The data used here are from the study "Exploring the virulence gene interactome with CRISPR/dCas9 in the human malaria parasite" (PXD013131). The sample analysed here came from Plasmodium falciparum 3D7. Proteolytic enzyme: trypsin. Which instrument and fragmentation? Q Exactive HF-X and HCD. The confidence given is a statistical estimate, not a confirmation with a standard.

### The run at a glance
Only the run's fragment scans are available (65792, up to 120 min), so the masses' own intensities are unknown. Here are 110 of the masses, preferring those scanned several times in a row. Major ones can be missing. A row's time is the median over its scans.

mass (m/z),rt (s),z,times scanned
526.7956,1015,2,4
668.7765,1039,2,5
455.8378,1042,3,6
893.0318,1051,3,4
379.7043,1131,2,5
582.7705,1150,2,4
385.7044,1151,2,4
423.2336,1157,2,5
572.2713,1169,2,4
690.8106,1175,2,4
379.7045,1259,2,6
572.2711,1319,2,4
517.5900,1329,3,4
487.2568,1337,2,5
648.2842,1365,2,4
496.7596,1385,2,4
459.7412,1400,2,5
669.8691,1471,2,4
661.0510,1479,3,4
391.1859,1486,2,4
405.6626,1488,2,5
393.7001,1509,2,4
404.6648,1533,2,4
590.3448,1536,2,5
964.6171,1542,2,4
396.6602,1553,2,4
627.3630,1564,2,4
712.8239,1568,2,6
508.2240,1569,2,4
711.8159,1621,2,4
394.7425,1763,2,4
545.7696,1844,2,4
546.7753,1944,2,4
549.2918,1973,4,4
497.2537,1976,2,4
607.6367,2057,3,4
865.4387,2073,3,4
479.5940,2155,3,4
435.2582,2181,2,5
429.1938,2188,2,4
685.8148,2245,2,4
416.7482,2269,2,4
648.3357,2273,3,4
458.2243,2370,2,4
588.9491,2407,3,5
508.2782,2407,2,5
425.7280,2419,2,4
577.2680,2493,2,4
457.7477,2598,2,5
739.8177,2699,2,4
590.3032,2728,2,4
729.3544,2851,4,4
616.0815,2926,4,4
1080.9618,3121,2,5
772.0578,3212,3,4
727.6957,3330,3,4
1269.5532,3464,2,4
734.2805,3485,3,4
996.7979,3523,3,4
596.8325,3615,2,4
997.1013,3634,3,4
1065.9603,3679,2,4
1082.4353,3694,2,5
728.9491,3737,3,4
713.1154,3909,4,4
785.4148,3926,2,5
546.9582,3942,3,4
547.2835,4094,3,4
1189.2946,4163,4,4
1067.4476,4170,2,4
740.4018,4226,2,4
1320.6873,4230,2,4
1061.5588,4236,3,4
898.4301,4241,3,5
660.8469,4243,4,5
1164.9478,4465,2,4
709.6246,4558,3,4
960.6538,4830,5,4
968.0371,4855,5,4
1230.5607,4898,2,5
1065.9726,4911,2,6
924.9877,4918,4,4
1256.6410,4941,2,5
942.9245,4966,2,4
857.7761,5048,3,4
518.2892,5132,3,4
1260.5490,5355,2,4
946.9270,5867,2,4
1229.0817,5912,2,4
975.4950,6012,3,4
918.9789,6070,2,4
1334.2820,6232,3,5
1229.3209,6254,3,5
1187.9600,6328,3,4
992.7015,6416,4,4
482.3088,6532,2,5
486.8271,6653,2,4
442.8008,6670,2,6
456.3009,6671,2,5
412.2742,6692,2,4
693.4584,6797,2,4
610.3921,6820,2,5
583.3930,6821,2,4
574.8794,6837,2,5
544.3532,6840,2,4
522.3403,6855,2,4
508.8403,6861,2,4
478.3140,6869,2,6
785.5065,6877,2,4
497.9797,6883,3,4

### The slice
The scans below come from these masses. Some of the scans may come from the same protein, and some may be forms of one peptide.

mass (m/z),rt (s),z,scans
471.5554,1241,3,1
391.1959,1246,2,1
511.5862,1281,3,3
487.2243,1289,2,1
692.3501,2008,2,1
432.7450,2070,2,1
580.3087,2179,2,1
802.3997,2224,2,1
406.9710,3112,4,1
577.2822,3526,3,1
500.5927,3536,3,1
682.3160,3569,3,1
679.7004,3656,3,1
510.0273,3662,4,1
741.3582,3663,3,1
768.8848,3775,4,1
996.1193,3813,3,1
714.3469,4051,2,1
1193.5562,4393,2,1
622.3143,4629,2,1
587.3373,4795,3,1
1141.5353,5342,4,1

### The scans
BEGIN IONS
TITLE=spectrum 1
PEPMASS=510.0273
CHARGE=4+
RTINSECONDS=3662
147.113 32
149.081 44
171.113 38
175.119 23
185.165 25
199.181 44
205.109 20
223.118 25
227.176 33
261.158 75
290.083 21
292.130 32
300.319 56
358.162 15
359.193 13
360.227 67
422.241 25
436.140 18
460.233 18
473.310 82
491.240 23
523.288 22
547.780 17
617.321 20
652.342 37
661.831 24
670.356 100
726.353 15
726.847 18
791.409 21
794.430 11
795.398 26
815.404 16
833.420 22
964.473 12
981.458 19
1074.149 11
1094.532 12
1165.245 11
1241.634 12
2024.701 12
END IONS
Peak assignments: 147.113 y_1+ | 261.158 y_2+ | 358.162 internal VEE | 359.193 b_3+ | 360.227 y_3+ | 473.310 y_4+ | 491.240 b_8++ | 547.780 b_9++ | 661.831 b_11++ | 726.353 b_12++ | 981.458 b_8+ | 1094.532 b_9+
Rank 1: TKELNEEHIVEEILVNK (very strong)
Source protein: Heat shock protein 90, putative (PF3D7_1118200, Q8III6)

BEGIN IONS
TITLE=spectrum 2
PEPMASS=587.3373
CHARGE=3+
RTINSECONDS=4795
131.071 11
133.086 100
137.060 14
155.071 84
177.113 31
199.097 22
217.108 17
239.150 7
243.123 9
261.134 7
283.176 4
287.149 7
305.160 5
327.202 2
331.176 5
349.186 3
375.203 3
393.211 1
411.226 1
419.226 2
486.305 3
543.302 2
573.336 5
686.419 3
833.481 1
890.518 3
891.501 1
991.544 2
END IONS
Peak assignments: 486.305 y_4+ | 573.336 y_5+ | 686.419 y_6+ | 833.481 y_7+ | 890.518 y_8+ | 991.544 y_9+
Rank 1: LTTSPAVVTGFLSPTLR (strong)
Source protein: Heat shock protein 90, putative (PF3D7_1118200, Q8III6)

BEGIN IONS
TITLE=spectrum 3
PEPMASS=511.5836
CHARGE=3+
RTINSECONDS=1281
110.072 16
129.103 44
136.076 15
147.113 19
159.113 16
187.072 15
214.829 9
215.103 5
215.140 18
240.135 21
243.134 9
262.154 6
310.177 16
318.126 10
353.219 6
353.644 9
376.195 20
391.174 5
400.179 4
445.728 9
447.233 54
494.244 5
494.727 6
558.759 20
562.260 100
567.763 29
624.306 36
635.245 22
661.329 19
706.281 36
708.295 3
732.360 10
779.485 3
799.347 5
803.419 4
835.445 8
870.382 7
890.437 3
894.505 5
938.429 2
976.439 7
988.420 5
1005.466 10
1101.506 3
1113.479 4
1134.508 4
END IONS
Peak assignments: 110.072 imm H | 129.103 y_1-H2O+ | 136.076 imm Y | 147.113 y_1+ | 187.072 b_2+ | 310.177 y_2+ | 445.728 y_7++ | 447.233 y_3+ | 494.244 y_8-H2O++ | 494.727 y_8-NH3++ | 558.759 y_9-H2O++ | 567.763 y_9++ | 624.306 y_10++ | 803.419 y_6+ | 890.437 y_7+ | 1005.466 y_8+ | 1134.508 y_9+
Rank 1: EGVLEDSNKNHYK (very strong)
Source protein: Heat shock protein 90, putative (PF3D7_1118200, Q8III6)

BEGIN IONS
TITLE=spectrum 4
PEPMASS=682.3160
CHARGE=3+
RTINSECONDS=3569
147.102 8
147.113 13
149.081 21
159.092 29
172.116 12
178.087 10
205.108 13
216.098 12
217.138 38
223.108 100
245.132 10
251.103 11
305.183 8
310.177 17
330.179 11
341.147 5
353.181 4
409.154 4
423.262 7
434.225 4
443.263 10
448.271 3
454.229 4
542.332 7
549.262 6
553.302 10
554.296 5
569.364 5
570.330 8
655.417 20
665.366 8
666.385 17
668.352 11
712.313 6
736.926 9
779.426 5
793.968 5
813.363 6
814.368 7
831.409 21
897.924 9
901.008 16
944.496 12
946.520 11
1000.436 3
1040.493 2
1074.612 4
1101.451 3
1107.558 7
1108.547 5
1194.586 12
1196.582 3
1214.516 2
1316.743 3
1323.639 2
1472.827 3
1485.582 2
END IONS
Peak assignments: 147.113 y_1+ | 223.108 a_2+ | 251.103 b_2+ | 310.177 y_2+ | 330.179 internal NKS | 409.154 internal YNM | 423.262 y_3+ | 554.296 y_4+ | 668.352 y_5+ | 831.409 y_6+ | 897.924 y_14++ | 944.496 y_7+ | 1101.451 b_9+ | 1107.558 y_8+ | 1194.586 y_9+
Rank 1: SYNEDNKSYLYNMLYK (very strong)
Source protein: Heat shock protein 90, putative (PF3D7_1118200, Q8III6)

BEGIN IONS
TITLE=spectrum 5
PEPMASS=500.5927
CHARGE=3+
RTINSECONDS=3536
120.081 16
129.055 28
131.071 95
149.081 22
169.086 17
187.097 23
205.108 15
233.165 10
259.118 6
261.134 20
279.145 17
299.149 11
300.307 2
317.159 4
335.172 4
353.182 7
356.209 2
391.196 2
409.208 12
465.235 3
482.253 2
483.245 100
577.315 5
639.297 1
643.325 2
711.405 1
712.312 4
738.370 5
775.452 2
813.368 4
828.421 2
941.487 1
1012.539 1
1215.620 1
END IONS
Peak assignments: 120.081 imm F | 577.315 y_4+ | 643.325 y_11++ | 828.421 y_6+ | 941.487 y_7+ | 1012.539 y_8+
Rank 1: ITASDALNHPWFK (strong)
Source protein: Cyclin-dependent kinase 2 homolog (PF3D7_0415300, Q8I1T4)

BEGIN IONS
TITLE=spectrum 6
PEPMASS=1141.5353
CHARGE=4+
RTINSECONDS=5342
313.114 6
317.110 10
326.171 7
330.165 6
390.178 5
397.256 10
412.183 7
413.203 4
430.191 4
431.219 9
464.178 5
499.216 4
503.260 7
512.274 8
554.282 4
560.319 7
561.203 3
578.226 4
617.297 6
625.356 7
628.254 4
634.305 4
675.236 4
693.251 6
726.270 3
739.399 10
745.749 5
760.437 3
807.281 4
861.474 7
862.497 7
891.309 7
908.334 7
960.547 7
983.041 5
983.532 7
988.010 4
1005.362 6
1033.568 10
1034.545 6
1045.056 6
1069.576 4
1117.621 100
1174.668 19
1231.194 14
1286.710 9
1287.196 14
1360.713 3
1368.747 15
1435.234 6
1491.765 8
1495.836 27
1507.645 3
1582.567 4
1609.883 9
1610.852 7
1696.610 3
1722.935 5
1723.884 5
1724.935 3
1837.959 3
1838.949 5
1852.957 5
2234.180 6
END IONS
Peak assignments: 317.110 b_3+ | 390.178 internal FQN | 397.256 y_3+ | 464.178 b_4+ | 503.260 internal FQNL | 512.274 internal PATLE | 560.319 y_4+ | 561.203 b_5-NH3+ | 578.226 b_5+ | 625.356 internal PATLEL | 675.236 b_6-H2O+ | 693.251 b_6+ | 739.399 y_13-H2O++ | 760.437 y_6+ | 807.281 b_7+ | 861.474 y_7+ | 891.309 b_8-NH3+ | 908.334 b_8+ | 960.547 y_8+ | 983.041 y_17++ | 1005.362 b_9-NH3+ | 1033.568 y_18++ | 1117.621 y_20++ | 1174.668 y_10+ | 1231.194 y_22++ | 1286.710 y_23-NH3++ | 1368.747 y_24++ | 1495.836 y_13+ | 1582.567 b_14+ | 1609.883 y_14+ | 1696.610 b_15+ | 1722.935 y_15+ | 2234.180 y_20+
Rank 1: NSDFNDNTNNSNNMNMFQNLPATLELNPSHTIVTSIYHLK (very strong)
Source protein: Heat shock protein 90, putative (PF3D7_1118200, Q8III6)

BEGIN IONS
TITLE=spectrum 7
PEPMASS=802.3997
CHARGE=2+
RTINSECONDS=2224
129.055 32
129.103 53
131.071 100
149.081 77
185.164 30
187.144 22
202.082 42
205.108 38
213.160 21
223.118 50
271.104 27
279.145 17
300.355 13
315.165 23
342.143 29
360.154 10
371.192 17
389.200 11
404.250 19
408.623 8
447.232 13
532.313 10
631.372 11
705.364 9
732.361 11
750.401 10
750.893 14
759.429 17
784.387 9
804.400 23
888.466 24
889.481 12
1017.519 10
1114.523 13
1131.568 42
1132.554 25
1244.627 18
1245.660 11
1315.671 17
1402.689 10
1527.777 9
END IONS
Peak assignments: 129.103 y_1-H2O+ | 202.082 b_2+ | 271.104 b_3-H2O+ | 315.165 internal VQS | 342.143 b_4-H2O+ | 360.154 b_4+ | 404.250 y_4+ | 532.313 y_5+ | 631.372 y_6+ | 759.429 y_7+ | 888.466 y_8+ | 1017.519 y_9+ | 1114.523 y_10-NH3+ | 1131.568 y_10+ | 1244.627 y_11+ | 1315.671 y_12+
Rank 1: NSSALNEEQVQSGIK (very strong)
Source protein: 26S protease regulatory subunit 8, putative (PF3D7_1248900, Q8I4U5)

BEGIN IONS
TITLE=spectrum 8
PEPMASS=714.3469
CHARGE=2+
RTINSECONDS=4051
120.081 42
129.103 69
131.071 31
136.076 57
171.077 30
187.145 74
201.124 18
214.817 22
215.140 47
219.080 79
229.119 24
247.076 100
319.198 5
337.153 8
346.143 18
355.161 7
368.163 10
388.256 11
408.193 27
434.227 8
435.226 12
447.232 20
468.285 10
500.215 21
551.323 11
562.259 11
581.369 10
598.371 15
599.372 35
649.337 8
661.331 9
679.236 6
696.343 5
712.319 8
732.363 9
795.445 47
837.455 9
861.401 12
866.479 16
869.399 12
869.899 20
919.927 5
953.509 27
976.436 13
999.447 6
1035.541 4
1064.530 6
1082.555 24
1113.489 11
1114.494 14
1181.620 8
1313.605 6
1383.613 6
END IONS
Peak assignments: 120.081 imm F | 129.103 y_1-H2O+ | 136.076 imm Y | 219.080 a_2+ | 247.076 b_2+ | 346.143 b_3+ | 388.256 y_3+ | 408.193 internal PFY | 551.323 y_4+ | 649.337 internal PFYIQ | 795.445 y_6+ | 866.479 y_7+ | 953.509 y_8+ | 1064.530 y_9-H2O+ | 1082.555 y_9+ | 1181.620 y_10+
Rank 1: DMVESAPFYIQK (very strong)
Source protein: Ribosomal protein L12, mitochondrial, putative (PF3D7_0212200, O96202)

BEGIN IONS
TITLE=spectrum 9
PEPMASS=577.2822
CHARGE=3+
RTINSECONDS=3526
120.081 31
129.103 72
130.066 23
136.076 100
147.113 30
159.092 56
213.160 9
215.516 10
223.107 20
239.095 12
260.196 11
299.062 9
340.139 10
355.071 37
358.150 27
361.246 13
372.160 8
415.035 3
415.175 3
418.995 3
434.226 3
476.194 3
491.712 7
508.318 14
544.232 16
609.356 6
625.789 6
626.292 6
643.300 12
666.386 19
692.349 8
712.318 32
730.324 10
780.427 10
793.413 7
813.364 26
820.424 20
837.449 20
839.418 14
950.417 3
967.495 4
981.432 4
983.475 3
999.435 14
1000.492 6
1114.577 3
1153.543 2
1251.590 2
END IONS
Peak assignments: 120.081 imm F | 129.103 y_1-H2O+ | 136.076 imm Y | 147.113 y_1+ | 159.092 imm W | 260.196 y_2+ | 340.139 b_3-H2O+ | 358.150 b_3+ | 361.246 y_3+ | 508.318 y_4+ | 544.232 b_4+ | 609.356 y_5+ | 643.300 b_5+ | 666.386 y_6+ | 712.318 b_6-H2O+ | 730.324 b_6+ | 780.427 y_7+ | 820.424 y_8-NH3+ | 837.449 y_8+ | 950.417 b_8+ | 983.475 y_9-NH3+
Rank 1: GYHWVSYGNGTFTLK (very strong)
Source protein: Heat shock protein 90, putative (PF3D7_1118200, Q8III6)

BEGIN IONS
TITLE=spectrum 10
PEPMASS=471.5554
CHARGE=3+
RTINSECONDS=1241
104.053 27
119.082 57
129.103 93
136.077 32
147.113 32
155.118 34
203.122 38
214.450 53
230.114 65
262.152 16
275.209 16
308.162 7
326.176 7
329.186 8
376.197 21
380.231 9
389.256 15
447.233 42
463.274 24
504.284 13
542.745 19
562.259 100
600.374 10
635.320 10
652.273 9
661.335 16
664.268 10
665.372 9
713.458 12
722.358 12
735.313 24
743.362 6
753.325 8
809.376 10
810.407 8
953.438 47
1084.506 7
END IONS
Peak assignments: 104.053 imm M | 129.103 y_1-H2O+ | 147.113 y_1+ | 230.114 b_2+ | 329.186 b_3+ | 389.256 y_3+ | 504.284 y_4+ | 542.745 y_10++ | 635.320 y_5+ | 722.358 y_6+ | 809.376 y_7+ | 953.438 y_9+
Rank 1: TQVMGSSSMDKNK (very strong)
Source protein: Acyl-CoA synthetase (PF3D7_1238800, Q8I535)

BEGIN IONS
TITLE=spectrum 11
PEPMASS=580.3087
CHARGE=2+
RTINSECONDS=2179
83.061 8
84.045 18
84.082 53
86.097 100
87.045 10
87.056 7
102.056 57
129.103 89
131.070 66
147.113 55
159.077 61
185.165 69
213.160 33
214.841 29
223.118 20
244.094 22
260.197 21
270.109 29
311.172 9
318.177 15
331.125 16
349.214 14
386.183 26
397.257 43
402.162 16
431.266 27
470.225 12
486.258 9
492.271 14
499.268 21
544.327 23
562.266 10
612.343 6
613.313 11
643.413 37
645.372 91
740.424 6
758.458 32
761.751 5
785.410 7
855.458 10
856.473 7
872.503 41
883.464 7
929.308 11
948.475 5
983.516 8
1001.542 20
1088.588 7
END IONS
Peak assignments: 84.045 imm E-H2O | 84.082 imm K-NH3 | 86.097 imm L/I | 87.056 imm N | 102.056 imm E | 129.103 y_1-H2O+ | 147.113 y_1+ | 159.077 b_2+ | 244.094 internal EN | 260.197 y_2+ | 270.109 b_3-H2O+ | 331.125 internal SEN | 386.183 internal TFH | 397.257 y_3+ | 402.162 b_4+ | 492.271 y_8-H2O++ | 499.268 internal ITFH | 544.327 y_4+ | 645.372 y_5+ | 758.458 y_6+ | 872.503 y_7+ | 1001.542 y_8+
Rank 1: ASENITFHIK (very strong)
Source protein: Heat shock protein 90, putative (PF3D7_1118200, Q8III6)

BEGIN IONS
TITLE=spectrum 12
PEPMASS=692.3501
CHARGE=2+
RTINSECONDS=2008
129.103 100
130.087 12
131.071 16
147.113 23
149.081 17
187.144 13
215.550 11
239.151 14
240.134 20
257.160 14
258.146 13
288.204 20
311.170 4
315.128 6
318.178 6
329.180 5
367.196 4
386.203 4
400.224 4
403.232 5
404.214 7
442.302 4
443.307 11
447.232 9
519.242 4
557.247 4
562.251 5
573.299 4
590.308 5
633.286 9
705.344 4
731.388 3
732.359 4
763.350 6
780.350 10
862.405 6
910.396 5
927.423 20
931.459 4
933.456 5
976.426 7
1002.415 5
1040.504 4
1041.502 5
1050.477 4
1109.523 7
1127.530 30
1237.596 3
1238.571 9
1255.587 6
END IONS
Peak assignments: 129.103 y_1-H2O+ | 130.087 y_1-NH3+ | 147.113 y_1+ | 239.151 b_2-H2O+ | 240.134 b_2-NH3+ | 257.160 b_2+ | 258.146 y_2-NH3+ | 311.170 internal QSI-H2O | 329.180 internal QSI | 386.203 y_3-H2O+ | 404.214 y_3+ | 519.242 y_4+ | 633.286 y_5+ | 780.350 y_6+ | 910.396 y_7-NH3+ | 927.423 y_7+ | 1040.504 y_8+ | 1041.502 y_8+ isotope | 1109.523 b_9+ | 1127.530 y_9+ | 1237.596 b_10+ | 1238.571 y_10-NH3+ | 1255.587 y_10+
Rank 1: KQSIFFNDEQK (very strong)
Source protein: Heat shock protein 90, putative (PF3D7_1118200, Q8III6)

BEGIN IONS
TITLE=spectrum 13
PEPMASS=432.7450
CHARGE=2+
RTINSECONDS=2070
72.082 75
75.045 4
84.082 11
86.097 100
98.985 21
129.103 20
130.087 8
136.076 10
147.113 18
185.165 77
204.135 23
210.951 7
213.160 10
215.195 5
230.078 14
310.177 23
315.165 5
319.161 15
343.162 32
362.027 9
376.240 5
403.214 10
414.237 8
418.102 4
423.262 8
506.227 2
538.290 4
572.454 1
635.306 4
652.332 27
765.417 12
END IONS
Peak assignments: 72.082 imm V | 84.082 imm K-NH3 | 86.097 imm L/I | 129.103 y_1-H2O+ | 130.087 y_1-NH3+ | 136.076 imm Y | 147.113 y_1+ | 185.165 a_2+ | 213.160 b_2+ | 230.078 internal ND | 310.177 y_2+ | 343.162 internal IND | 423.262 y_3+ | 506.227 internal NDLY | 538.290 y_4+ | 635.306 y_5-NH3+ | 652.332 y_5+ | 765.417 y_6+
Rank 1: VINDLYK (very strong)
Source protein: Acyl-CoA synthetase (PF3D7_1238800, Q8I535)

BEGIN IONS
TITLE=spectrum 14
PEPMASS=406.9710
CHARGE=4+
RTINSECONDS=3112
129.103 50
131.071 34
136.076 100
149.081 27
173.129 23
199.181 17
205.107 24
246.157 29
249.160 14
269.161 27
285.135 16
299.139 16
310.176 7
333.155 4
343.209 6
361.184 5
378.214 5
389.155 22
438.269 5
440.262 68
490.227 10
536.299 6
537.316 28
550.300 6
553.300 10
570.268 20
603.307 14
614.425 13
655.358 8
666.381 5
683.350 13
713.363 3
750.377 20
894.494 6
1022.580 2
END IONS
Peak assignments: 129.103 y_1-H2O+ | 136.076 imm Y | 249.160 a_2+ | 310.176 y_2+ | 438.269 y_3+ | 553.300 y_4+ | 666.381 y_5+ | 713.363 b_5-H2O+ | 894.494 y_7+ | 1022.580 y_8+
Rank 1: LYYYKDLIDKYK (very strong)
Source protein: Acyl-CoA synthetase (PF3D7_1238800, Q8I535)
Another precursor seems to contribute: FHLDGIPPAPR, charge 3, m/z 407.22; its peaks: 285.135 b_2+ | 343.209 y_3+ | 440.262 y_4+ | 537.316 y_5+ | 570.268 b_5+ | 683.350 b_6+

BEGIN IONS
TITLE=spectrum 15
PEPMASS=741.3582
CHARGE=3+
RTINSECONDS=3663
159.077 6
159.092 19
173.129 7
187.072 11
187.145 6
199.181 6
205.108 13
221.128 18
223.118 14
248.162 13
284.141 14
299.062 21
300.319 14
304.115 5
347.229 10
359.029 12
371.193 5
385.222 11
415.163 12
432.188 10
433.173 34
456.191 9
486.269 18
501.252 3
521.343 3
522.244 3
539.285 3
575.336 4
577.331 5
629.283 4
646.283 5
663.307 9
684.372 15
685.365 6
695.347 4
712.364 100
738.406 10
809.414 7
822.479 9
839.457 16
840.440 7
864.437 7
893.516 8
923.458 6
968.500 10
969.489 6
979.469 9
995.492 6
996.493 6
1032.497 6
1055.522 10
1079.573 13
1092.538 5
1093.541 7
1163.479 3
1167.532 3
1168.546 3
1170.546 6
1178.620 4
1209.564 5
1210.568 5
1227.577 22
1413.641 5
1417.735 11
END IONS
Peak assignments: 159.092 imm W | 248.162 y_2+ | 284.141 internal PW | 347.229 y_3+ | 385.222 b_3+ | 456.191 internal PWGD | 486.269 b_4+ | 575.336 y_5+ | 684.372 a_6+ | 695.347 b_6-NH3+ | 712.364 b_6+ | 738.406 y_6+ | 809.414 b_7+ | 839.457 y_7+ | 968.500 y_8+ | 995.492 b_8+ | 996.493 b_8+ isotope | 1055.522 y_9+ | 1167.532 b_10+ | 1168.546 b_10+ isotope | 1170.546 y_10+ | 1209.564 y_11-H2O+ | 1210.568 y_11-NH3+ | 1227.577 y_11+ | 1413.641 y_12+
Rank 1: RLDTPEPWGDSETYEVVTK (very strong)
Source protein: Uncharacterized protein (PF3D7_0725400, Q8IBJ7)

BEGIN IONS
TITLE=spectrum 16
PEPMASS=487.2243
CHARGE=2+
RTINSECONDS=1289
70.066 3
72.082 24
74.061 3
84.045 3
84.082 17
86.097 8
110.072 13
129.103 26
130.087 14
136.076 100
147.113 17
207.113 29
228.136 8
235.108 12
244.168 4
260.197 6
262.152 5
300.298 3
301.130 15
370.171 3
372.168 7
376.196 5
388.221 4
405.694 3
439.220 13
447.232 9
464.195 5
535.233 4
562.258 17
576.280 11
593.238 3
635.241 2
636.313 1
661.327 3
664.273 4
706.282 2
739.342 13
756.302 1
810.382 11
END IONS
Peak assignments: 84.045 imm E-H2O | 84.082 imm K-NH3 | 110.072 imm H | 129.103 y_1-H2O+ | 130.087 y_1-NH3+ | 136.076 imm Y | 147.113 y_1+ | 207.113 a_2+ | 235.108 b_2+ | 301.130 internal YH | 370.171 y_5++ | 372.168 internal AYH | 405.694 y_6++ | 439.220 y_3+ | 464.195 internal YHY | 535.233 b_4+ | 576.280 y_4+ | 593.238 internal YHYE | 739.342 y_5+ | 810.382 y_6+
Rank 1: YAYHYEK (very strong)
Source protein: Heat shock protein 90, putative (PF3D7_1118200, Q8III6)

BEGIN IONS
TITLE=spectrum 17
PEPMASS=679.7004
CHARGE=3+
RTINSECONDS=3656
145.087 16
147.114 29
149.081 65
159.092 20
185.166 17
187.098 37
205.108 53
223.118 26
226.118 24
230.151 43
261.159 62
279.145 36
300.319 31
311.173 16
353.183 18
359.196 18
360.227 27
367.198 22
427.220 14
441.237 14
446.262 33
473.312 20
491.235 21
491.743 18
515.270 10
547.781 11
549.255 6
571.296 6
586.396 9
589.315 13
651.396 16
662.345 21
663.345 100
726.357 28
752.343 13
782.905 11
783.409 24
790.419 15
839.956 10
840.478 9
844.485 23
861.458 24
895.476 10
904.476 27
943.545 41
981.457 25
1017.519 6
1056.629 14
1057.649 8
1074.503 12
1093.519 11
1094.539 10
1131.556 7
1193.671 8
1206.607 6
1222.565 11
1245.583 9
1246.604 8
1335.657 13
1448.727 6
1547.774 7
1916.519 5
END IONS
The same neutral mass as scan 1, in a different charge state and at about the same time. Shared peaks include scan 1's b_8++, b_9+, b_9++, b_12++, y_1+, y_2+, y_3+ and y_4+.
Peak assignments: 147.114 y_1+ | 230.151 b_2+ | 261.159 y_2+ | 359.196 b_3+ | 360.227 y_3+ | 473.312 y_4+ | 491.235 b_8++ | 547.781 b_9++ | 586.396 y_5+ | 726.357 b_12++ | 782.905 b_13++ | 783.409 y_13++ | 839.956 y_14++ | 844.485 y_7+ | 895.476 y_15-H2O++ | 904.476 y_15++ | 943.545 y_8+ | 981.457 b_8+ | 1056.629 y_9+ | 1094.539 b_9+ | 1193.671 y_10+ | 1547.774 b_13-NH3+
Rank 1: TKELNEEHIVEEILVNK (very strong)
Source protein: Heat shock protein 90, putative (PF3D7_1118200, Q8III6)

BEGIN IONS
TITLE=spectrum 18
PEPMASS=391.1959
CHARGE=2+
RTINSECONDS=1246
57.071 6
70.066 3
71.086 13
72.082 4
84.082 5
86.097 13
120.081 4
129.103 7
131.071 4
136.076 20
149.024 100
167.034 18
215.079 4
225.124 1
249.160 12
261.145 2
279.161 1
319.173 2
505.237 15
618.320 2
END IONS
Peak assignments: 86.097 imm L/I | 136.076 imm Y | 249.160 a_2+ | 319.173 y_3+ | 505.237 y_5+ | 618.320 y_6+
Rank 1: YIGEGSR (moderate)
Source protein: 26S protease regulatory subunit 8, putative (PF3D7_1248900, Q8I4U5), if the peptide is right

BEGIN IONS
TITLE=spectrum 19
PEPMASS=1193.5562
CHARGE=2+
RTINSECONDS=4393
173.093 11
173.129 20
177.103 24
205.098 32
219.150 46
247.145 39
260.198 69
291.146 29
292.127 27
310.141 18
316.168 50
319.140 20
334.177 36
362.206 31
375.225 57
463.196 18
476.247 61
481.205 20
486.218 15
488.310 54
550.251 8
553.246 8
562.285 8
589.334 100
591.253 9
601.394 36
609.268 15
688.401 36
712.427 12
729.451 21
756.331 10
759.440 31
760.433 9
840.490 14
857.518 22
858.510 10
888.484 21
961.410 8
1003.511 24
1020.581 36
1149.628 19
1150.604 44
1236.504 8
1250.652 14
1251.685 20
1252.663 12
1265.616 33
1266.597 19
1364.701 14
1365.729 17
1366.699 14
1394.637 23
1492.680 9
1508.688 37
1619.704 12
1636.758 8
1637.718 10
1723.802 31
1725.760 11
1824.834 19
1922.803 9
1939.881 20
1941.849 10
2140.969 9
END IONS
Peak assignments: 219.150 a_2+ | 247.145 b_2+ | 316.168 b_3-H2O+ | 334.177 b_3+ | 362.206 y_3+ | 476.247 y_4+ | 562.285 b_5+ | 589.334 y_5+ | 688.401 y_6+ | 759.440 y_7+ | 888.484 y_8+ | 1003.511 y_9+ | 1265.616 y_11+ | 1394.637 y_12+ | 1508.688 y_13+ | 1619.704 y_14-NH3+ | 1636.758 y_14+ | 1723.802 y_15+ | 1824.834 y_16+ | 1922.803 y_17-NH3+ | 1939.881 y_17+
Rank 1: FVSIDTSQNEDFDEAVLNTNK (very strong)
Source protein: Heat shock protein 90, putative (PF3D7_1118200, Q8III6)

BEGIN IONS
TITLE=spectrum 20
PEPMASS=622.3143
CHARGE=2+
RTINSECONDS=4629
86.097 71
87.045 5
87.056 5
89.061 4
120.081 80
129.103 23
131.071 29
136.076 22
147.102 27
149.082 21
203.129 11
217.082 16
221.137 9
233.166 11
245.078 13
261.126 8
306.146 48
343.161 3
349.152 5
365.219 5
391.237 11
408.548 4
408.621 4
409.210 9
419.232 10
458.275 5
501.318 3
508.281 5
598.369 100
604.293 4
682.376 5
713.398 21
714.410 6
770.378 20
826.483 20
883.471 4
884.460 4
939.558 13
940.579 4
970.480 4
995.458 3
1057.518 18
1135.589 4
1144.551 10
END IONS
Peak assignments: 86.097 imm L/I | 120.081 imm F | 129.103 y_1-H2O+ | 343.161 b_4-H2O+ | 409.210 y_3+ | 508.281 y_4+ | 770.378 y_6+ | 883.471 y_7+ | 970.480 y_8+ | 1057.518 y_9+ | 1144.551 y_10+
Rank 1: VSSSIFDVFDK (very strong)
Source protein: Ribosomal protein L12, mitochondrial, putative (PF3D7_0212200, O96202)

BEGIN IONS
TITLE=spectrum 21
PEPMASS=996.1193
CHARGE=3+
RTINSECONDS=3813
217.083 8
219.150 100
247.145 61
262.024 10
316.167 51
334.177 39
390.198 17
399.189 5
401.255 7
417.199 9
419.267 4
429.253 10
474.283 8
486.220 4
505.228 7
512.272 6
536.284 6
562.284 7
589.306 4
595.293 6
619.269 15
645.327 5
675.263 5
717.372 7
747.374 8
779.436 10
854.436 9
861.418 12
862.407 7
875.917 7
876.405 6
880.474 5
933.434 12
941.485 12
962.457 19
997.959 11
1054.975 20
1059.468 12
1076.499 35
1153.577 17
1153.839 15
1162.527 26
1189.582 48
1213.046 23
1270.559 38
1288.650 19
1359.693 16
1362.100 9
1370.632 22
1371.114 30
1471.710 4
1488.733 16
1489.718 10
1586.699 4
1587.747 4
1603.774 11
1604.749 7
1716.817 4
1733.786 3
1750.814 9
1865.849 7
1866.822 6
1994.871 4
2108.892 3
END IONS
Compared with scan 19, this peptide measures about 600.24 Da heavier. Recurring here: scan 19's b_2+, b_3+ and b_5+. Shifted by that mass: that scan's y_3+ to 962.457 (y_8+ here), y_4+ to 1076.499 (y_9+ here), y_5+ to 1189.582 (y_10+ here), y_6+ to 1288.650 (y_11+ here), y_7+ to 1359.693 (y_12+ here).
Peak assignments: 217.083 internal DT | 219.150 a_2+ | 247.145 b_2+ | 316.167 b_3-H2O+ | 334.177 b_3+ | 390.198 y_3+ | 417.199 internal SIDT | 429.253 b_4-H2O+ | 505.228 y_4+ | 562.284 b_5+ | 595.293 y_10++ | 619.269 y_5+ | 645.327 b_6-H2O+ | 747.374 y_6+ | 861.418 y_7+ | 875.917 y_15++ | 933.434 y_16++ | 962.457 y_8+ | 997.959 y_17++ | 1054.975 y_18++ | 1059.468 y_9-NH3+ | 1076.499 y_9+ | 1162.527 y_20++ | 1189.582 y_10+ | 1213.046 y_21++ | 1270.559 y_22++ | 1288.650 y_11+ | 1359.693 y_12+ | 1362.100 y_24-NH3++ | 1370.632 y_24++ | 1471.710 y_13-NH3+ | 1488.733 y_13+ | 1603.774 y_14+ | 1733.786 y_15-NH3+ | 1750.814 y_15+ | 1865.849 y_16+ | 1994.871 y_17+
Rank 1: FVSIDTSQNEDFDEAVLNTNKNDNEK (very strong)
Source protein: Heat shock protein 90, putative (PF3D7_1118200, Q8III6)

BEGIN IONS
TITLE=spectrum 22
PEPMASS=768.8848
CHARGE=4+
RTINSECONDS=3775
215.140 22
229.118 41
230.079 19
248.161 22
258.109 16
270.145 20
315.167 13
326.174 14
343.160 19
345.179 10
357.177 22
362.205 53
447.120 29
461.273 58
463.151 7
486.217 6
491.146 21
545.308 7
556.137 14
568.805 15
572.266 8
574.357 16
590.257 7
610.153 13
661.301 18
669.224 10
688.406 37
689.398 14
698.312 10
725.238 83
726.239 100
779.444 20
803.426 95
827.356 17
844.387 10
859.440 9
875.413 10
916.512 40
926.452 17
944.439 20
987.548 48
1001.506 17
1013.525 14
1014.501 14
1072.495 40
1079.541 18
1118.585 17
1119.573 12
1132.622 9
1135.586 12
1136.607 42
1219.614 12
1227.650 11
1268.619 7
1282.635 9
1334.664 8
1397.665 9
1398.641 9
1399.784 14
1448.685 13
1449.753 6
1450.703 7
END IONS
Peak assignments: 229.118 b_2+ | 230.079 internal DN | 248.161 y_2+ | 258.109 internal QE | 315.167 internal VNT | 326.174 internal PID | 343.160 internal IDN | 345.179 y_3-NH3+ | 357.177 b_3+ | 362.205 y_3+ | 461.273 y_4+ | 486.217 b_4+ | 574.357 y_5+ | 688.406 y_6+ | 803.426 y_7+ | 916.512 y_8+ | 944.439 b_8+ | 987.548 y_9+ | 1072.495 b_9+ | 1118.585 y_10+ | 1282.635 b_11+ | 1397.665 b_12+ | 1448.685 y_13+
Rank 1: DIQENTKDQPIDVKDNTMAIDNIVNTK (very strong)
Source protein: Heat shock protein 90, putative (PF3D7_1118200, Q8III6)

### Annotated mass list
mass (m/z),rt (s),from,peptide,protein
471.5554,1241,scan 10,TQVMGSSSMDKNK,Acyl-CoA synthetase (Q8I535)
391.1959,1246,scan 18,YIGEGSR (uncertain),"26S protease regulatory subunit 8, putative (Q8I4U5), if the peptide is right"
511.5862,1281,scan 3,EGVLEDSNKNHYK,"Heat shock protein 90, putative (Q8III6)"
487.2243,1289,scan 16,YAYHYEK,"Heat shock protein 90, putative (Q8III6)"
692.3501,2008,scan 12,KQSIFFNDEQK,"Heat shock protein 90, putative (Q8III6)"
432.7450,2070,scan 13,VINDLYK,Acyl-CoA synthetase (Q8I535)
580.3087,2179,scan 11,ASENITFHIK,"Heat shock protein 90, putative (Q8III6)"
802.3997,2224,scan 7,NSSALNEEQVQSGIK,"26S protease regulatory subunit 8, putative (Q8I4U5)"
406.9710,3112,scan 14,LYYYKDLIDKYK,Acyl-CoA synthetase (Q8I535)
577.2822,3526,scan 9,GYHWVSYGNGTFTLK,"Heat shock protein 90, putative (Q8III6)"
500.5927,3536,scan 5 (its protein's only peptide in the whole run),ITASDALNHPWFK,Cyclin-dependent kinase 2 homolog (Q8I1T4) (rests on one peptide)
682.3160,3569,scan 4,SYNEDNKSYLYNMLYK,"Heat shock protein 90, putative (Q8III6)"
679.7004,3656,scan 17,TKELNEEHIVEEILVNK,"Heat shock protein 90, putative (Q8III6)"
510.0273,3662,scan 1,TKELNEEHIVEEILVNK,"Heat shock protein 90, putative (Q8III6)"
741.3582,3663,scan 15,RLDTPEPWGDSETYEVVTK,Uncharacterized protein (Q8IBJ7)
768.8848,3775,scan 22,DIQENTKDQPIDVKDNTMAIDNIVNTK,"Heat shock protein 90, putative (Q8III6)"
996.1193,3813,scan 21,FVSIDTSQNEDFDEAVLNTNKNDNEK,"Heat shock protein 90, putative (Q8III6)"
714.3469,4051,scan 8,DMVESAPFYIQK,"Ribosomal protein L12, mitochondrial, putative (O96202)"
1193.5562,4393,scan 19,FVSIDTSQNEDFDEAVLNTNK,"Heat shock protein 90, putative (Q8III6)"
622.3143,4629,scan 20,VSSSIFDVFDK,"Ribosomal protein L12, mitochondrial, putative (O96202)"
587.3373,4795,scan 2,LTTSPAVVTGFLSPTLR,"Heat shock protein 90, putative (Q8III6)"
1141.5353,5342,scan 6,NSDFNDNTNNSNNMNMFQNLPATLELNPSHTIVTSIYHLK,"Heat shock protein 90, putative (Q8III6)"

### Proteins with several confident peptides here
- Scans 1, 2, 3, 4, 6, 9, 11, 12, 16, 17, 19, 21 and 22: 12 peptides of Heat shock protein 90, putative (PF3D7_1118200, Q8III6). These scans cover residues 123-132, 250-264, 438-454, 481-496, 613-625, 709-745, 769-785, 794-833, 878-884 and 886-912 of its 930 residues.
- Scans 8 and 20: 2 peptides of Ribosomal protein L12, mitochondrial, putative (PF3D7_0212200, O96202). These scans cover residues 44-54 and 220-231 of its 255 residues.
- Scans 10, 13 and 14: 3 peptides of Acyl-CoA synthetase (PF3D7_1238800, Q8I535). These scans cover residues 246-257, 522-534 and 782-788 of its 792 residues.